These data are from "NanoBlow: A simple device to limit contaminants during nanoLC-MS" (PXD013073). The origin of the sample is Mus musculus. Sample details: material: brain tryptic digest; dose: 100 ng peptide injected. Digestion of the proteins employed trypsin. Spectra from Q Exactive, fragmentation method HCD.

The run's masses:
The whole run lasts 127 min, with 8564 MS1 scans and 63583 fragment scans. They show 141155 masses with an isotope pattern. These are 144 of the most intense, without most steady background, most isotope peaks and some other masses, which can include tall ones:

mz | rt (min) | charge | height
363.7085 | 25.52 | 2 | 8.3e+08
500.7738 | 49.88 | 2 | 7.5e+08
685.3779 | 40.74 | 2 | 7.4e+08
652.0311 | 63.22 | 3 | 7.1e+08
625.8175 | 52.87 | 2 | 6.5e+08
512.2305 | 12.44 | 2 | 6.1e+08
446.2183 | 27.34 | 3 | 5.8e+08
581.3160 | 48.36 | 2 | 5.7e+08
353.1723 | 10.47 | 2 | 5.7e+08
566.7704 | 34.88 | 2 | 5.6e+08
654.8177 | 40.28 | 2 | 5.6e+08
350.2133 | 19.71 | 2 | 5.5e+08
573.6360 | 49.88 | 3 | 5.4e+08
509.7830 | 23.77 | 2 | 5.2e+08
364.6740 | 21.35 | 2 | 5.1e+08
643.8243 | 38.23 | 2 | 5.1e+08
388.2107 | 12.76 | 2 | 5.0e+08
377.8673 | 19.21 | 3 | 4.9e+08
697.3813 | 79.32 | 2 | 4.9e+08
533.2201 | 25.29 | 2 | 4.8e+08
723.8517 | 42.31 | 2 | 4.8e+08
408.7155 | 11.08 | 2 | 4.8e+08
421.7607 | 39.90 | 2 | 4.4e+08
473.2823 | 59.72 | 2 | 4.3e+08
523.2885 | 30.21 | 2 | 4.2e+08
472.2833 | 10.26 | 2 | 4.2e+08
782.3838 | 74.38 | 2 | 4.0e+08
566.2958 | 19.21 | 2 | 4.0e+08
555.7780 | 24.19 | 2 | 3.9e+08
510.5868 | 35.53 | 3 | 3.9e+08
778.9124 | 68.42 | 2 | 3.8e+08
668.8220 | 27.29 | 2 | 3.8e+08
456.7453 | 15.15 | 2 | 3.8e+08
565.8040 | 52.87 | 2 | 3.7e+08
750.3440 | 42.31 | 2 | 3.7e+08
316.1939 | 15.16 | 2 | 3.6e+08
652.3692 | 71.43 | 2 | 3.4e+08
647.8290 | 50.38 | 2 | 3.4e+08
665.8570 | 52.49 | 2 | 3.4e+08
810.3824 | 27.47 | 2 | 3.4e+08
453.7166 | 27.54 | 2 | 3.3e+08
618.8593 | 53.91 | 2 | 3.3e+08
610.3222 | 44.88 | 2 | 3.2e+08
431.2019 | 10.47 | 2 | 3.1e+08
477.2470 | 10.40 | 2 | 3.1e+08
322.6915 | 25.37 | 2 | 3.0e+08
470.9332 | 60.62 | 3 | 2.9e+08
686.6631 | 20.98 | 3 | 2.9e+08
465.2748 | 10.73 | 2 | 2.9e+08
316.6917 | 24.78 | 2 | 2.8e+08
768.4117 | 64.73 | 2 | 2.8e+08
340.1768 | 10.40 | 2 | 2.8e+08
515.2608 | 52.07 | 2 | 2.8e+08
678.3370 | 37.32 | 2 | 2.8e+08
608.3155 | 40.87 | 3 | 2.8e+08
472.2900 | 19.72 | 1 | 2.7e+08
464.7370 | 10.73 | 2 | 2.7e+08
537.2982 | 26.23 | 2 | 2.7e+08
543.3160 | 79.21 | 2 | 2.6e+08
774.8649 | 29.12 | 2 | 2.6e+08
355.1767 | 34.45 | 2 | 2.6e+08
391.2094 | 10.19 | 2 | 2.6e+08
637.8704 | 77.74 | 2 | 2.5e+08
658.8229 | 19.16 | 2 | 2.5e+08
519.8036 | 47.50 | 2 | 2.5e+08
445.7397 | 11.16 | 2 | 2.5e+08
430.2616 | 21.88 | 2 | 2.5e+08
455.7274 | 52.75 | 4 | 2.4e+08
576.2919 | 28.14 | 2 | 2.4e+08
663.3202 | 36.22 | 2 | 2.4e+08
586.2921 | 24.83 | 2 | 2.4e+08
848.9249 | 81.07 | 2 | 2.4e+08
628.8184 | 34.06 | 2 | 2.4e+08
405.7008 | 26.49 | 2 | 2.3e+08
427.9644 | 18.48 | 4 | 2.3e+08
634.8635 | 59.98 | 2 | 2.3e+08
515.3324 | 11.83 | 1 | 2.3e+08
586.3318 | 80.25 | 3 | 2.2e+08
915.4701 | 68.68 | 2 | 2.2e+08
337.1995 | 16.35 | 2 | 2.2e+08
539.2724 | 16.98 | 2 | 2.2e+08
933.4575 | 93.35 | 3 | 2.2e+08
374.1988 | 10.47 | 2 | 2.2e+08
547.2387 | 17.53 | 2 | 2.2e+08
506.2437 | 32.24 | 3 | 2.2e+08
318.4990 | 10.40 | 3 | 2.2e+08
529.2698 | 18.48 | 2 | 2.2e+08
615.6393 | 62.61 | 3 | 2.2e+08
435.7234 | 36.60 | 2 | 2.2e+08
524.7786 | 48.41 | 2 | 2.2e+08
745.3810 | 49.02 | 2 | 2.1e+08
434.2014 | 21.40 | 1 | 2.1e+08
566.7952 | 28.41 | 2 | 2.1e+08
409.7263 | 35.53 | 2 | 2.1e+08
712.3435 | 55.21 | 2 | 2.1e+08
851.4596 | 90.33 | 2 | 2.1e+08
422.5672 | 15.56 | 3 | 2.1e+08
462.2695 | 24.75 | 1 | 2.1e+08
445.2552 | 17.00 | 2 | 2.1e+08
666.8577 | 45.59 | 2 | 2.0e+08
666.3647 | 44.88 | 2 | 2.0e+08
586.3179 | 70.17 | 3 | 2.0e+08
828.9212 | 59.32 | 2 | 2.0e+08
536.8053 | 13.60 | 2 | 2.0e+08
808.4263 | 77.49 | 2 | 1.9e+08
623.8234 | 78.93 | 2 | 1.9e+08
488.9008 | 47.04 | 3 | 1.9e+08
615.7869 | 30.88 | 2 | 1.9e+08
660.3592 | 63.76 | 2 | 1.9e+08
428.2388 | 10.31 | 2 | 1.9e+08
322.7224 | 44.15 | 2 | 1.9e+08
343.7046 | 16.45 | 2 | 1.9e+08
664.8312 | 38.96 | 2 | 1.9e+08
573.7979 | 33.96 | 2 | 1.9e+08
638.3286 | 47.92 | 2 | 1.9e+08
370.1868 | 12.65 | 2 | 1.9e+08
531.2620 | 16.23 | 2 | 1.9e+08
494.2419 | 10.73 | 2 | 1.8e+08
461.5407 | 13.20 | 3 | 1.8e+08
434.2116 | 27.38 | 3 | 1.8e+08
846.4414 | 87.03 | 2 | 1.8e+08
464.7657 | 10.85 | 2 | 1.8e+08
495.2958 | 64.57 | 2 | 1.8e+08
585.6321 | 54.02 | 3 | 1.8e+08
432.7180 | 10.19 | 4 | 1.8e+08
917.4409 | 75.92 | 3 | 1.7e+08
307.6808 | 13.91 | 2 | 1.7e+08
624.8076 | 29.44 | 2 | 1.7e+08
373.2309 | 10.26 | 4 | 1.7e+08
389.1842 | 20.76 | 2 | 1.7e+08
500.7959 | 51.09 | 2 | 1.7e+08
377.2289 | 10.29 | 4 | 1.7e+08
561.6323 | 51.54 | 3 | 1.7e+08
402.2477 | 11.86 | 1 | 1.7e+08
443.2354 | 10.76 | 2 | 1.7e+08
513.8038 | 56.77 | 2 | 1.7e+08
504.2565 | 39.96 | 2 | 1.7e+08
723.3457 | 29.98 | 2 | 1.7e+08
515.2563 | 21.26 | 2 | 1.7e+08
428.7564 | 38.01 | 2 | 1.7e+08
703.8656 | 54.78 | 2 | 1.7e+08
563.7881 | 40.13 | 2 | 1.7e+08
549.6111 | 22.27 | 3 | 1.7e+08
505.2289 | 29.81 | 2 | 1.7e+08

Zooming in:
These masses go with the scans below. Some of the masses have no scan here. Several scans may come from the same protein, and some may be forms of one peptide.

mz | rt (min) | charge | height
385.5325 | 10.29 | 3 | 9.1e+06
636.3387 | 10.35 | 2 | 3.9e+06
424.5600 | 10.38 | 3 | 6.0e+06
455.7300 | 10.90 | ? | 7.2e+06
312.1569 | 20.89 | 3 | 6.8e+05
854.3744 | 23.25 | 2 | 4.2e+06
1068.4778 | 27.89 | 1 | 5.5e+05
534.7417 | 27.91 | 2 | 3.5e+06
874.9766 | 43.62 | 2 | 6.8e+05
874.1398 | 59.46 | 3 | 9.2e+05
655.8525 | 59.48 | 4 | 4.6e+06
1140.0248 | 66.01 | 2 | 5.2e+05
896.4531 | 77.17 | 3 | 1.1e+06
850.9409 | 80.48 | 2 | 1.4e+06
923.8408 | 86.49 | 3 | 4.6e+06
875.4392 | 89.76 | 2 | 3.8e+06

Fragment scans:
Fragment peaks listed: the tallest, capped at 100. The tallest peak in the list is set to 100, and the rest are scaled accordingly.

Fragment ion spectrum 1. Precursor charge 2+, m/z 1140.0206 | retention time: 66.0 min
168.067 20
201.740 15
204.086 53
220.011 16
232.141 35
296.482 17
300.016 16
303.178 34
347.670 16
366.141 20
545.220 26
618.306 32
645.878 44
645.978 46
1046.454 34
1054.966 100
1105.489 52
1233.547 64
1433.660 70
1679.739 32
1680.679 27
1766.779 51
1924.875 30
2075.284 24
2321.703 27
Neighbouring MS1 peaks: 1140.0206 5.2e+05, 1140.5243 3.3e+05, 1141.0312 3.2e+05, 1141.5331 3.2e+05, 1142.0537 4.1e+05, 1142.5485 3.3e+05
Interpretation: GLPSSASDMSLQTEEQWEAGR (prob. 90%)
Protein: Protein bassoon (Bsn, O88737)
Peak assignments: 232.141 -> y2; 303.178 -> y3; 545.220 -> internal PSSASD; 618.306 -> y5; 1046.454 -> y19-NH3++; 1054.966 -> y19++; 1105.489 -> y9; 1233.547 -> y10; 1433.660 -> y12; 1679.739 -> y14; 1766.779 -> y15

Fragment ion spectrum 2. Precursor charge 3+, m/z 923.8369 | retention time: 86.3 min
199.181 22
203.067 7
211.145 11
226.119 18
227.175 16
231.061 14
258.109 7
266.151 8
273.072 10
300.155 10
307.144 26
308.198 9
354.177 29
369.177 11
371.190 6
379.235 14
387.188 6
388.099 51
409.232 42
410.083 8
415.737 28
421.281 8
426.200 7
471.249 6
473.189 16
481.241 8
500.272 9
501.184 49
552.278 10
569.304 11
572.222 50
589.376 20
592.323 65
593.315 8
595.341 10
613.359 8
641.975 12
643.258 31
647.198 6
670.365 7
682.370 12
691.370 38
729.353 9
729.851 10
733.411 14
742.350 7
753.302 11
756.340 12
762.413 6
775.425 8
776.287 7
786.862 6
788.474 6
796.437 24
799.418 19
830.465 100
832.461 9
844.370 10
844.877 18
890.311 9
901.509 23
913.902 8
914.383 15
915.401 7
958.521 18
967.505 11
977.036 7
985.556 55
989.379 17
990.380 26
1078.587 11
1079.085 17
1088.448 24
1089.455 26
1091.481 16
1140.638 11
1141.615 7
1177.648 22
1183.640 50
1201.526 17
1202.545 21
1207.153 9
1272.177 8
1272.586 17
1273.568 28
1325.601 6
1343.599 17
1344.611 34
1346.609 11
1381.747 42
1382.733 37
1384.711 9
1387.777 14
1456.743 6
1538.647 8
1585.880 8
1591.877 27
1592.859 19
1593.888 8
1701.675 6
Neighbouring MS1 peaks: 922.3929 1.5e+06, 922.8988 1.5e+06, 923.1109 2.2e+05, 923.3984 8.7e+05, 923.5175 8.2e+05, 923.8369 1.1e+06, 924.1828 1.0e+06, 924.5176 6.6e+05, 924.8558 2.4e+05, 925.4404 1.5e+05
Interpretation: LLEGSLGEPAPLPLPTPQQPPAGVPHR as its M+1 isotope (prob. 90%)
Protein: Protein bassoon (Bsn, O88737)
Peak assignments: 199.181 -> a2; 211.145 -> internal PL; 226.119 -> internal PQ; 227.175 -> b2; 266.151 -> internal PAP; 300.155 -> internal LEG; 308.198 -> internal PLP; 354.177 -> internal PQQ; 379.235 -> internal PAPL; 387.188 -> internal LEGS; 409.232 -> y3; 415.737 -> y8++; 421.281 -> internal PLPL; 471.249 -> y9-NH3++; 500.272 -> b5; 552.278 -> internal PTPQQ; 589.376 -> internal PAPLPL; 592.323 -> y11++; 595.341 -> b6-H2O; 613.359 -> b6; 682.370 -> y13-H2O++; 691.370 -> y13++; 733.411 -> y7; 796.437 -> y15++; 799.418 -> b8; 830.465 -> y8; 901.509 -> y17++; 958.521 -> y9; 967.505 -> b10; 977.036 -> y19-NH3++; 985.556 -> y19++; 1078.587 -> y21++; 1079.085 -> y21++ isotope; 1177.648 -> b12; 1183.640 -> y11; 1207.153 -> y24++; 1381.747 -> y13; 1387.777 -> b14; 1585.880 -> b16; 1591.877 -> y15

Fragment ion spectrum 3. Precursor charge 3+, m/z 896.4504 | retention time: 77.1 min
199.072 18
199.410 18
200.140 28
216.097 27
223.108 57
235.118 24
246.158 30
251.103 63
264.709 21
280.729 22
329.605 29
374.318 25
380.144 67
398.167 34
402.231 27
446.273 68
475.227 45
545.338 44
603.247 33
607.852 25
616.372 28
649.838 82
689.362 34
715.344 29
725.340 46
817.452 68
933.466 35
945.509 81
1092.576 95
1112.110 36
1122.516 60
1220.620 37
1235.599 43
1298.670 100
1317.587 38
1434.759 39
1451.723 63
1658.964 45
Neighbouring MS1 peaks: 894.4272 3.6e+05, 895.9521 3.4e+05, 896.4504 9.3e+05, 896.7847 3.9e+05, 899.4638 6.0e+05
Interpretation: EDRPVSFYQLGSSQFQSNAVSLAR as its M+1 isotope (prob. 90%)
Protein: Arf-GAP with SH3 domain, ANK repeat and PH domain-containing protein 2 (Asap2, Q7SIG6)
Peak assignments: 246.158 -> y2; 398.167 -> internal SFY; 446.273 -> y4; 545.338 -> y5; 616.372 -> y6; 725.340 -> b13-NH3++; 817.452 -> y8; 945.509 -> y9; 1092.576 -> y10; 1122.516 -> b9; 1220.620 -> y11; 1235.599 -> b10; 1451.723 -> y14

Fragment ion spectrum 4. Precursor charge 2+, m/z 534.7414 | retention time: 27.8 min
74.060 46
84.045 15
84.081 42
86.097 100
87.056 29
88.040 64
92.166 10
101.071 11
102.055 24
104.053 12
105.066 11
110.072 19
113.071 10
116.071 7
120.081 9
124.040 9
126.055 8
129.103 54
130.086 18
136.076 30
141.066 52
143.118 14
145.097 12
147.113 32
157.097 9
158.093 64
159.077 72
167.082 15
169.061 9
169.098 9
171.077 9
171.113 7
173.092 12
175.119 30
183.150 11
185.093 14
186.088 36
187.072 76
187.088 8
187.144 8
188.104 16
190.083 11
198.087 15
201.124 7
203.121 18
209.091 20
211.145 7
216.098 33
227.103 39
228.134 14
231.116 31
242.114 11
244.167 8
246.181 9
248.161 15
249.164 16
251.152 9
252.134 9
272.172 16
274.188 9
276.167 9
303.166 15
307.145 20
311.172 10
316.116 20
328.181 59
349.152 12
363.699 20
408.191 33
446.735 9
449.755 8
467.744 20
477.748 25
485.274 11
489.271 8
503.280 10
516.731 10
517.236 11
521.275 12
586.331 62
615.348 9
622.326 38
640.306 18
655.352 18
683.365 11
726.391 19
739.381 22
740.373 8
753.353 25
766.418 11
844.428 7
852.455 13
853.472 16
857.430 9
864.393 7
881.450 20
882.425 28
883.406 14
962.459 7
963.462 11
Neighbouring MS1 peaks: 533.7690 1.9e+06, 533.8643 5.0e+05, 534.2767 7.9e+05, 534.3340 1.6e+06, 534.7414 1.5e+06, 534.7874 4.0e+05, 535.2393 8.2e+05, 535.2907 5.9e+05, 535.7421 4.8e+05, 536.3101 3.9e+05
Interpretation: GEEMTLTC(+57.02)K (prob. 99%)
Protein: Neural cell adhesion molecule 2 (Ncam2, O35136)
Peak assignments: 74.060 -> immonium T; 84.045 -> immonium E-H2O; 84.081 -> immonium K-NH3; 86.097 -> immonium L/I; 102.055 -> immonium E; 104.053 -> immonium M; 129.103 -> y1-H2O; 130.086 -> y1-NH3; 147.113 -> y1; 159.077 -> a2; 169.061 -> b2-H2O; 187.072 -> b2; 252.134 -> y4-H2O++; 307.145 -> y2; 316.116 -> b3; 408.191 -> y3; 521.275 -> y4; 622.326 -> y5; 864.393 -> y7-H2O

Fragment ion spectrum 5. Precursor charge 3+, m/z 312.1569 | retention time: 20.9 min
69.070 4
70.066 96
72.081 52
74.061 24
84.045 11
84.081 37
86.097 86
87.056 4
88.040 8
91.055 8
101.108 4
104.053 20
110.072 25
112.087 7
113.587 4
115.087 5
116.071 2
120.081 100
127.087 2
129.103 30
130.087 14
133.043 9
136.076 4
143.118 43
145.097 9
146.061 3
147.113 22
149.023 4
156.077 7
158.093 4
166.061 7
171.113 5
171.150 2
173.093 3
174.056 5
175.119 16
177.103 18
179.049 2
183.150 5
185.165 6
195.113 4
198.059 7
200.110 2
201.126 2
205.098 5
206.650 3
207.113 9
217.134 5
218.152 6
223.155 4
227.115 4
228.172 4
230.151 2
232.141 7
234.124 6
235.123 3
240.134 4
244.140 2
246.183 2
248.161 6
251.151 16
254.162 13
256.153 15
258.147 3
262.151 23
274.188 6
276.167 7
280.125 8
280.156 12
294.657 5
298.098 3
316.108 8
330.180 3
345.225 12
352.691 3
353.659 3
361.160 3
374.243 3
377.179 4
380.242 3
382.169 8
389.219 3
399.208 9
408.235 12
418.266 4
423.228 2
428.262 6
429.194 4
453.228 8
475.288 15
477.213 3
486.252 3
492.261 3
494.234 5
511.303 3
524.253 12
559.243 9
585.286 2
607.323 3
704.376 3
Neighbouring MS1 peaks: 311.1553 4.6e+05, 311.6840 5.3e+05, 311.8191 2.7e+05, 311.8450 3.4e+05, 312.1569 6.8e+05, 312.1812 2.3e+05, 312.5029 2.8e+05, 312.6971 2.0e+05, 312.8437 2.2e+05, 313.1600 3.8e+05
Interpretation: no peptide assigned

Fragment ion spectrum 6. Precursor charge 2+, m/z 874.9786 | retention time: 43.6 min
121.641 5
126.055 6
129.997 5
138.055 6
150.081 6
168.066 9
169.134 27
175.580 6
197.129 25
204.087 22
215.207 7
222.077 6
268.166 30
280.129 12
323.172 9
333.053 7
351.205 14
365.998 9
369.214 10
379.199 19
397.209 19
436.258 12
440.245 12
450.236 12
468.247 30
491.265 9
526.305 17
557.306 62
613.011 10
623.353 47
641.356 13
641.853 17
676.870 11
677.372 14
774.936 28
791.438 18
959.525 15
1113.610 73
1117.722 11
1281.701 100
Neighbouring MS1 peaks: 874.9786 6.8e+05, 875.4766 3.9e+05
Interpretation: EAPVAPAPGPAPAPPPGQK (prob. 90%)
Protein: Protein bassoon (Bsn, O88737)
Peak assignments: 169.134 -> internal PV-CO; 197.129 -> internal PV; 268.166 -> internal APV; 280.129 -> b3-H2O; 323.172 -> internal PAPG; 369.214 -> a4; 379.199 -> b4-H2O; 397.209 -> b4; 436.258 -> internal PVAPA; 450.236 -> b5-H2O; 468.247 -> b5; 491.265 -> internal PAPGPA; 526.305 -> y5; 557.306 -> y12++; 623.353 -> y6; 641.356 -> y14++; 641.853 -> y14++ isotope; 676.870 -> y15++; 677.372 -> y7-NH3; 774.936 -> y17++; 791.438 -> y8; 959.525 -> y10; 1113.610 -> y12; 1281.701 -> y14

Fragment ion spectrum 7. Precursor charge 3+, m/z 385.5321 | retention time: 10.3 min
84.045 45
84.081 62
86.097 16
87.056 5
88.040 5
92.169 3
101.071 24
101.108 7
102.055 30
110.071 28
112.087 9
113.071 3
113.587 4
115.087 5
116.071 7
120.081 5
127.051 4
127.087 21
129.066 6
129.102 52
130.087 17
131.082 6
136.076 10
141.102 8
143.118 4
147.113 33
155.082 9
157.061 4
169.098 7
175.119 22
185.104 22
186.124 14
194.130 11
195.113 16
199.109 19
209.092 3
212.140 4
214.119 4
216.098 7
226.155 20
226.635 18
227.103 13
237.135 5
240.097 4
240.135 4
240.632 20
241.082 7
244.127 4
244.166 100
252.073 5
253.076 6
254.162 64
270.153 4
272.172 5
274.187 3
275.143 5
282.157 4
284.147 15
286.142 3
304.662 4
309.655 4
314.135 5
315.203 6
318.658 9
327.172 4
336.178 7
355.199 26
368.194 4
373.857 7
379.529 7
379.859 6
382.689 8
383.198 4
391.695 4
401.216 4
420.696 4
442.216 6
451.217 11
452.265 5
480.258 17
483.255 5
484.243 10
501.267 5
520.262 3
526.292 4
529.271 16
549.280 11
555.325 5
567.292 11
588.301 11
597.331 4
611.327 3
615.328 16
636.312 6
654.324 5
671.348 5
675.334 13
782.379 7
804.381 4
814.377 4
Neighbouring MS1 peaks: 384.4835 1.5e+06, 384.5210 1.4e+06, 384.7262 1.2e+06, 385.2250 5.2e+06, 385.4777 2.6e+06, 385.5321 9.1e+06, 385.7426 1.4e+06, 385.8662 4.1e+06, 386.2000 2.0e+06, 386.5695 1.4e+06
Interpretation: PRPESSQEPK (prob. 99%)
Protein: Protein bassoon (Bsn, O88737)
Peak assignments: 84.045 -> immonium E-H2O; 84.081 -> immonium K-NH3; 101.071 -> immonium Q; 101.108 -> immonium K; 102.055 -> immonium E; 112.087 -> immonium R-NH3; 129.102 -> y1-H2O; 130.087 -> y1-NH3; 147.113 -> y1; 226.155 -> y2-H2O; 237.135 -> b2-NH3; 240.632 -> b4++; 244.166 -> y2; 254.162 -> b2; 275.143 -> b5-H2O++; 284.147 -> b5++; 286.142 -> y5-NH3++; 314.135 -> internal PES; 318.658 -> b6-H2O++; 355.199 -> y3-H2O; 379.529 -> precursor-H2O+++; 379.859 -> precursor-NH3+++; 382.689 -> b7-H2O++; 391.695 -> b7++; 442.216 -> y8-H2O++; 451.217 -> y8++; 452.265 -> a4; 480.258 -> b4; 483.255 -> y4-H2O; 484.243 -> y4-NH3; 501.267 -> y4; 520.262 -> y9-H2O++; 529.271 -> y9++; 549.280 -> b5-H2O; 567.292 -> b5; 588.301 -> y5; 636.312 -> b6-H2O; 654.324 -> b6; 675.334 -> y6; 782.379 -> b7; 804.381 -> y7

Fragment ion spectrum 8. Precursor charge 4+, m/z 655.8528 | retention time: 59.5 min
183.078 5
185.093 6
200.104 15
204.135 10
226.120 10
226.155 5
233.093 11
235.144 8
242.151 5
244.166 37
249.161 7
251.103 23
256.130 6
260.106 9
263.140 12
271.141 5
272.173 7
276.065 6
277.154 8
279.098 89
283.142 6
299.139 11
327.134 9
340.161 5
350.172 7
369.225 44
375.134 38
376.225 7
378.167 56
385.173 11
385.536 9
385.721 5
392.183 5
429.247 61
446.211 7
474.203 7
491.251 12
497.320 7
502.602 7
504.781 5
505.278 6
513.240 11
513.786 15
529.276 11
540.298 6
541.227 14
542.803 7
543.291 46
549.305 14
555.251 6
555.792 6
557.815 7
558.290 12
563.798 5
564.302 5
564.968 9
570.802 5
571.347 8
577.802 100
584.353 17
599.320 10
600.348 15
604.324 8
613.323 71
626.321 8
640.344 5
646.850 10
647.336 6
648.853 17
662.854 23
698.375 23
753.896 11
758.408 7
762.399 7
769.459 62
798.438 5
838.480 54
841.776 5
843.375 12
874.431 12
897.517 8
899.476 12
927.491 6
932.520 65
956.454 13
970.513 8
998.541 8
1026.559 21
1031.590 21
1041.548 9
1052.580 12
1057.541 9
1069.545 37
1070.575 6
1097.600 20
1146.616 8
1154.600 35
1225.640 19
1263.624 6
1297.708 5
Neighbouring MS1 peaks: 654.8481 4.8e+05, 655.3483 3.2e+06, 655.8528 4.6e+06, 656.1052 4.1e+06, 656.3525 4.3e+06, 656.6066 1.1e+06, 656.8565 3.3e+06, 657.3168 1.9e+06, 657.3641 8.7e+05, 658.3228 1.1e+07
Interpretation: VGSSLRPSLEAQAVAPSAEWSKPPR (prob. 99%)
Protein: Protein bassoon (Bsn, O88737)
Peak assignments: 226.120 -> b3-H2O; 242.151 -> internal AVA; 249.161 -> y4++; 256.130 -> internal APS; 271.141 -> internal AQA; 272.173 -> y2; 369.225 -> y3; 385.173 -> internal PSAE; 385.536 -> y10+++; 385.721 -> y6++; 474.203 -> internal SAEW; 497.320 -> y4; 504.781 -> b10-H2O++; 505.278 -> b10-NH3++; 513.786 -> b10++; 529.276 -> y9++; 540.298 -> b11-H2O++; 549.305 -> b11++; 577.802 -> y10++; 584.353 -> y5; 600.348 -> b6; 604.324 -> b12-H2O++; 613.323 -> b12++; 640.344 -> b13-NH3++; 648.853 -> b13++; 662.854 -> y12++; 698.375 -> b14++; 753.896 -> y14-NH3++; 762.399 -> y14++; 897.517 -> b9; 899.476 -> y7; 970.513 -> y8; 1026.559 -> b10; 1057.541 -> y9; 1097.600 -> b11; 1154.600 -> y10; 1225.640 -> b12

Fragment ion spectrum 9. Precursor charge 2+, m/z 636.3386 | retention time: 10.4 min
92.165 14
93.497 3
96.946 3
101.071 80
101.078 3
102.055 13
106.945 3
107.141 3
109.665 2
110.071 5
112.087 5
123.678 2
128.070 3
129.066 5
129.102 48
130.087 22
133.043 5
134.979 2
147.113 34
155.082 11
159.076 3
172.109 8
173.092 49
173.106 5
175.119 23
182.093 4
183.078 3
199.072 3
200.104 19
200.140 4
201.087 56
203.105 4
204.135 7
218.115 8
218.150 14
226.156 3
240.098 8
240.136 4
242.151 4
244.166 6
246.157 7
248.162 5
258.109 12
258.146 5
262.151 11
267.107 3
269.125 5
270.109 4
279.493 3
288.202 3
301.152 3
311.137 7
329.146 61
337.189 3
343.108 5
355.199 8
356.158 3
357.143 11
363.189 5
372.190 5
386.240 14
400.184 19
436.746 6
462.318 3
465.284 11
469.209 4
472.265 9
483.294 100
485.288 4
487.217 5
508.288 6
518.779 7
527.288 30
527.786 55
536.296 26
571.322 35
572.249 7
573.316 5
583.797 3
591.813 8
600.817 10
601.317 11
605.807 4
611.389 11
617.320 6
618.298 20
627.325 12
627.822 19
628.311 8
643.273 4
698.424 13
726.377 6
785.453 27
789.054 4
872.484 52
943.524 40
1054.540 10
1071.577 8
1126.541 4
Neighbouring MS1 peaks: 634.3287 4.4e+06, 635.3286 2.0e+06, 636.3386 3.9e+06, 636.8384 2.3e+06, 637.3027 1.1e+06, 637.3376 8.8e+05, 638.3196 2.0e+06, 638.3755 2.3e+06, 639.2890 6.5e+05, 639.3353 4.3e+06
Interpretation: AEQASSSKPPAAK (prob. 99%)
Protein: Protein bassoon (Bsn, O88737)
Peak assignments: 101.071 -> immonium Q; 102.055 -> immonium E; 129.102 -> y1-H2O; 130.087 -> y1-NH3; 147.113 -> y1; 159.076 -> internal AS; 172.109 -> internal QA-CO; 173.092 -> a2; 183.078 -> b2-H2O; 200.104 -> internal QA; 200.140 -> y2-H2O; 201.087 -> b2; 218.150 -> y2; 226.156 -> internal KP; 240.098 -> internal EQ-H2O; 240.136 -> internal PAA; 258.109 -> internal EQ; 301.152 -> a3; 311.137 -> b3-H2O; 329.146 -> b3; 337.189 -> internal PPAA; 372.190 -> a4; 386.240 -> y4; 400.184 -> b4; 436.746 -> y9++; 469.209 -> b5-H2O; 472.265 -> y10++; 483.294 -> y5; 487.217 -> b5; 527.288 -> y11-H2O++; 527.786 -> y11-NH3++; 536.296 -> y11++; 591.813 -> y12-H2O++; 600.817 -> y12++; 601.317 -> y12++ isotope; 611.389 -> y6; 627.325 -> precursor-H2O++; 627.822 -> precursor-NH3++; 643.273 -> b7-H2O; 698.424 -> y7; 785.453 -> y8; 872.484 -> y9; 943.524 -> y10; 1071.577 -> y11

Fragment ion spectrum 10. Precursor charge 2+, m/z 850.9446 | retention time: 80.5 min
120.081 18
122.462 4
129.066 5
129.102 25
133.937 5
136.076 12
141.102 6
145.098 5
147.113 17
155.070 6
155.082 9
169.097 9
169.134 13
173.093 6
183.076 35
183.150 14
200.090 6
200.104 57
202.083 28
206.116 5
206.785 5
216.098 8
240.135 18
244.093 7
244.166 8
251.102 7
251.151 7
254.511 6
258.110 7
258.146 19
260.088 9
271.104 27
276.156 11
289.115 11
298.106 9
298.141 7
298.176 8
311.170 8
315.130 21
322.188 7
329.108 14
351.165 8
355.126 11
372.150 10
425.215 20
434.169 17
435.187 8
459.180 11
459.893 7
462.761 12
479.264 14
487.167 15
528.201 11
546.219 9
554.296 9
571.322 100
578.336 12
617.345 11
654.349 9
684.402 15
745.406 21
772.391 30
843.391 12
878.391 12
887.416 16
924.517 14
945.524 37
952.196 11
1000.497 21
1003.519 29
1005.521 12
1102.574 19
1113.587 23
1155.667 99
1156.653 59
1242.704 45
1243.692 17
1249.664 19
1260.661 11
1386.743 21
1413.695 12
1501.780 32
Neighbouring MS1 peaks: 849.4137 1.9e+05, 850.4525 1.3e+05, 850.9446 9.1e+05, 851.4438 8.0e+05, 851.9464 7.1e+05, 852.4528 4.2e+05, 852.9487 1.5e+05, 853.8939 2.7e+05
Interpretation: AQDGSSPLSLQDLIEK (prob. 99%)
Protein: Protein transport protein Sec31A (Sec31a, Q3UPL0)
Peak assignments: 129.102 -> y1-H2O; 147.113 -> y1; 183.076 -> b2-NH3; 200.104 -> b2; 258.146 -> y2-H2O; 260.088 -> internal DGS; 276.156 -> y2; 298.106 -> b3-NH3; 298.176 -> internal SPL; 315.130 -> b3; 355.126 -> b4-NH3; 372.150 -> b4; 459.180 -> b5; 528.201 -> b6-H2O; 546.219 -> b6; 578.336 -> y10++; 617.345 -> y5; 654.349 -> internal PLSLQD; 745.406 -> y6; 843.391 -> b9; 945.524 -> y8; 1155.667 -> y10; 1242.704 -> y11; 1386.743 -> y13; 1501.780 -> y14

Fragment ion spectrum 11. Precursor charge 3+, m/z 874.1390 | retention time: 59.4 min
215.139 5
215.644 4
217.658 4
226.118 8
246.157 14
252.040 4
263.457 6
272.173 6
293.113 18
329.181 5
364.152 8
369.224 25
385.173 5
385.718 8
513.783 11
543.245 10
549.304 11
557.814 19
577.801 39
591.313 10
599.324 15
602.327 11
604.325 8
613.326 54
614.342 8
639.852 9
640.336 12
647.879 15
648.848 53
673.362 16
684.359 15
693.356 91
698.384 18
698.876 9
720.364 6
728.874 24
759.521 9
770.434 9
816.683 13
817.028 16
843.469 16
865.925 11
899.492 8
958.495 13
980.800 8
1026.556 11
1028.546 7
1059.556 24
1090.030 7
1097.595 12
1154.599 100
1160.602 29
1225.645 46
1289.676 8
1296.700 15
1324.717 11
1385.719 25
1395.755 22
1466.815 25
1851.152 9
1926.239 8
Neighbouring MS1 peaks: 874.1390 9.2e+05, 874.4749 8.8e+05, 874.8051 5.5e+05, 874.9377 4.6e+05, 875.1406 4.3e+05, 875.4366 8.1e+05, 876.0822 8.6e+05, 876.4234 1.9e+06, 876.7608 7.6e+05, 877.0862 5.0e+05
Same neutral mass as scan 8, at another charge and at about the same time. The peaks in common include that scan's b12++, b13++, b14++, y2, y3, y6++, y10 and y10++.
Interpretation: VGSSLRPSLEAQAVAPSAEWSKPPR (prob. 90%)
Protein: Protein bassoon (Bsn, O88737)
Peak assignments: 226.118 -> b3-H2O; 272.173 -> y2; 369.224 -> y3; 385.173 -> internal PSAE; 385.718 -> y6++; 513.783 -> b10++; 549.304 -> b11++; 577.801 -> y10++; 604.325 -> b12-H2O++; 613.326 -> b12++; 639.852 -> b13-H2O++; 640.336 -> b13-NH3++; 648.848 -> b13++; 698.384 -> b14++; 770.434 -> y6; 1026.556 -> b10; 1097.595 -> b11; 1154.599 -> y10; 1225.645 -> b12; 1296.700 -> b13; 1324.717 -> y12; 1395.755 -> b14; 1466.815 -> b15

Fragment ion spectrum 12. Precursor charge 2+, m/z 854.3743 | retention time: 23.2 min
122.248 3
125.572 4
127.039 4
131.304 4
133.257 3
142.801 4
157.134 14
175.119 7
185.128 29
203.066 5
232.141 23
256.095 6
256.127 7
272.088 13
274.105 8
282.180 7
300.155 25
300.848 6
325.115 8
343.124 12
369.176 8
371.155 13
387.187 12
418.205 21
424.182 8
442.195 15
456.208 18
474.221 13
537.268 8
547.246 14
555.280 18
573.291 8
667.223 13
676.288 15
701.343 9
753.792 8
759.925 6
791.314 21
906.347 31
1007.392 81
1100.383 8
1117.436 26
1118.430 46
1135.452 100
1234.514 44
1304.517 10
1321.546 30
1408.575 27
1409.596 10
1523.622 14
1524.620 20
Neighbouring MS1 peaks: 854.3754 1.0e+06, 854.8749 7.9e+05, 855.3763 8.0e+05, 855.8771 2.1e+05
Interpretation: IADSSVQTDDEEGEGR (prob. 99%)
Protein: Protein bassoon (Bsn, O88737)
Peak assignments: 157.134 -> a2; 175.119 -> y1; 185.128 -> b2; 203.066 -> internal DS; 232.141 -> y2; 256.095 -> internal ADS-H2O; 274.105 -> internal ADS; 300.155 -> b3; 369.176 -> b4-H2O; 387.187 -> b4; 418.205 -> y4; 456.208 -> b5-H2O; 474.221 -> b5; 547.246 -> y5; 555.280 -> b6-H2O; 573.291 -> b6; 676.288 -> y6; 701.343 -> b7; 753.792 -> y14-NH3++; 791.314 -> y7; 906.347 -> y8; 1007.392 -> y9; 1117.436 -> y10-H2O; 1118.430 -> y10-NH3; 1135.452 -> y10; 1234.514 -> y11; 1304.517 -> y12-NH3; 1321.546 -> y12; 1408.575 -> y13; 1523.622 -> y14; 1524.620 -> y14 isotope

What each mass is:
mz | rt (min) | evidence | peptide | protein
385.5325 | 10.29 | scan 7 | PRPESSQEPK | Bsn
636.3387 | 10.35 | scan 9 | AEQASSSKPPAAK | Bsn
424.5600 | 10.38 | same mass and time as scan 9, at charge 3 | AEQASSSKPPAAK | Bsn
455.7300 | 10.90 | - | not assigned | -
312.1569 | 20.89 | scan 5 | not assigned | -
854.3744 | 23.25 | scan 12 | IADSSVQTDDEEGEGR | Bsn
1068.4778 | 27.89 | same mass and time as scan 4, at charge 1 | GEEMTLTC(+57.02)K | Ncam2
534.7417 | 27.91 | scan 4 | GEEMTLTC(+57.02)K | Ncam2
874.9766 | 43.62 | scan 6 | EAPVAPAPGPAPAPPPGQK | Bsn
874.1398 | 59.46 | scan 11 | VGSSLRPSLEAQAVAPSAEWSKPPR | Bsn
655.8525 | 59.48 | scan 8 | VGSSLRPSLEAQAVAPSAEWSKPPR | Bsn
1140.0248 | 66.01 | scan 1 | GLPSSASDMSLQTEEQWEAGR | Bsn
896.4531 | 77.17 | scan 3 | EDRPVSFYQLGSSQFQSNAVSLAR as its M+1 isotope | Asap2
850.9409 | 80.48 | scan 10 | AQDGSSPLSLQDLIEK | Sec31a
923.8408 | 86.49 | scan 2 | LLEGSLGEPAPLPLPTPQQPPAGVPHR as its M+1 isotope | Bsn
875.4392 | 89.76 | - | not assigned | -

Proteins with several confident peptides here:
- Scans 1, 2, 6, 7, 8, 9, 11 and 12: 7 peptides of Protein bassoon (Bsn, O88737). These scans cover residues 519-545, 740-764, 895-904, 2325-2343, 2538-2558, 2588-2603 and 3854-3866 of its 3942 residues.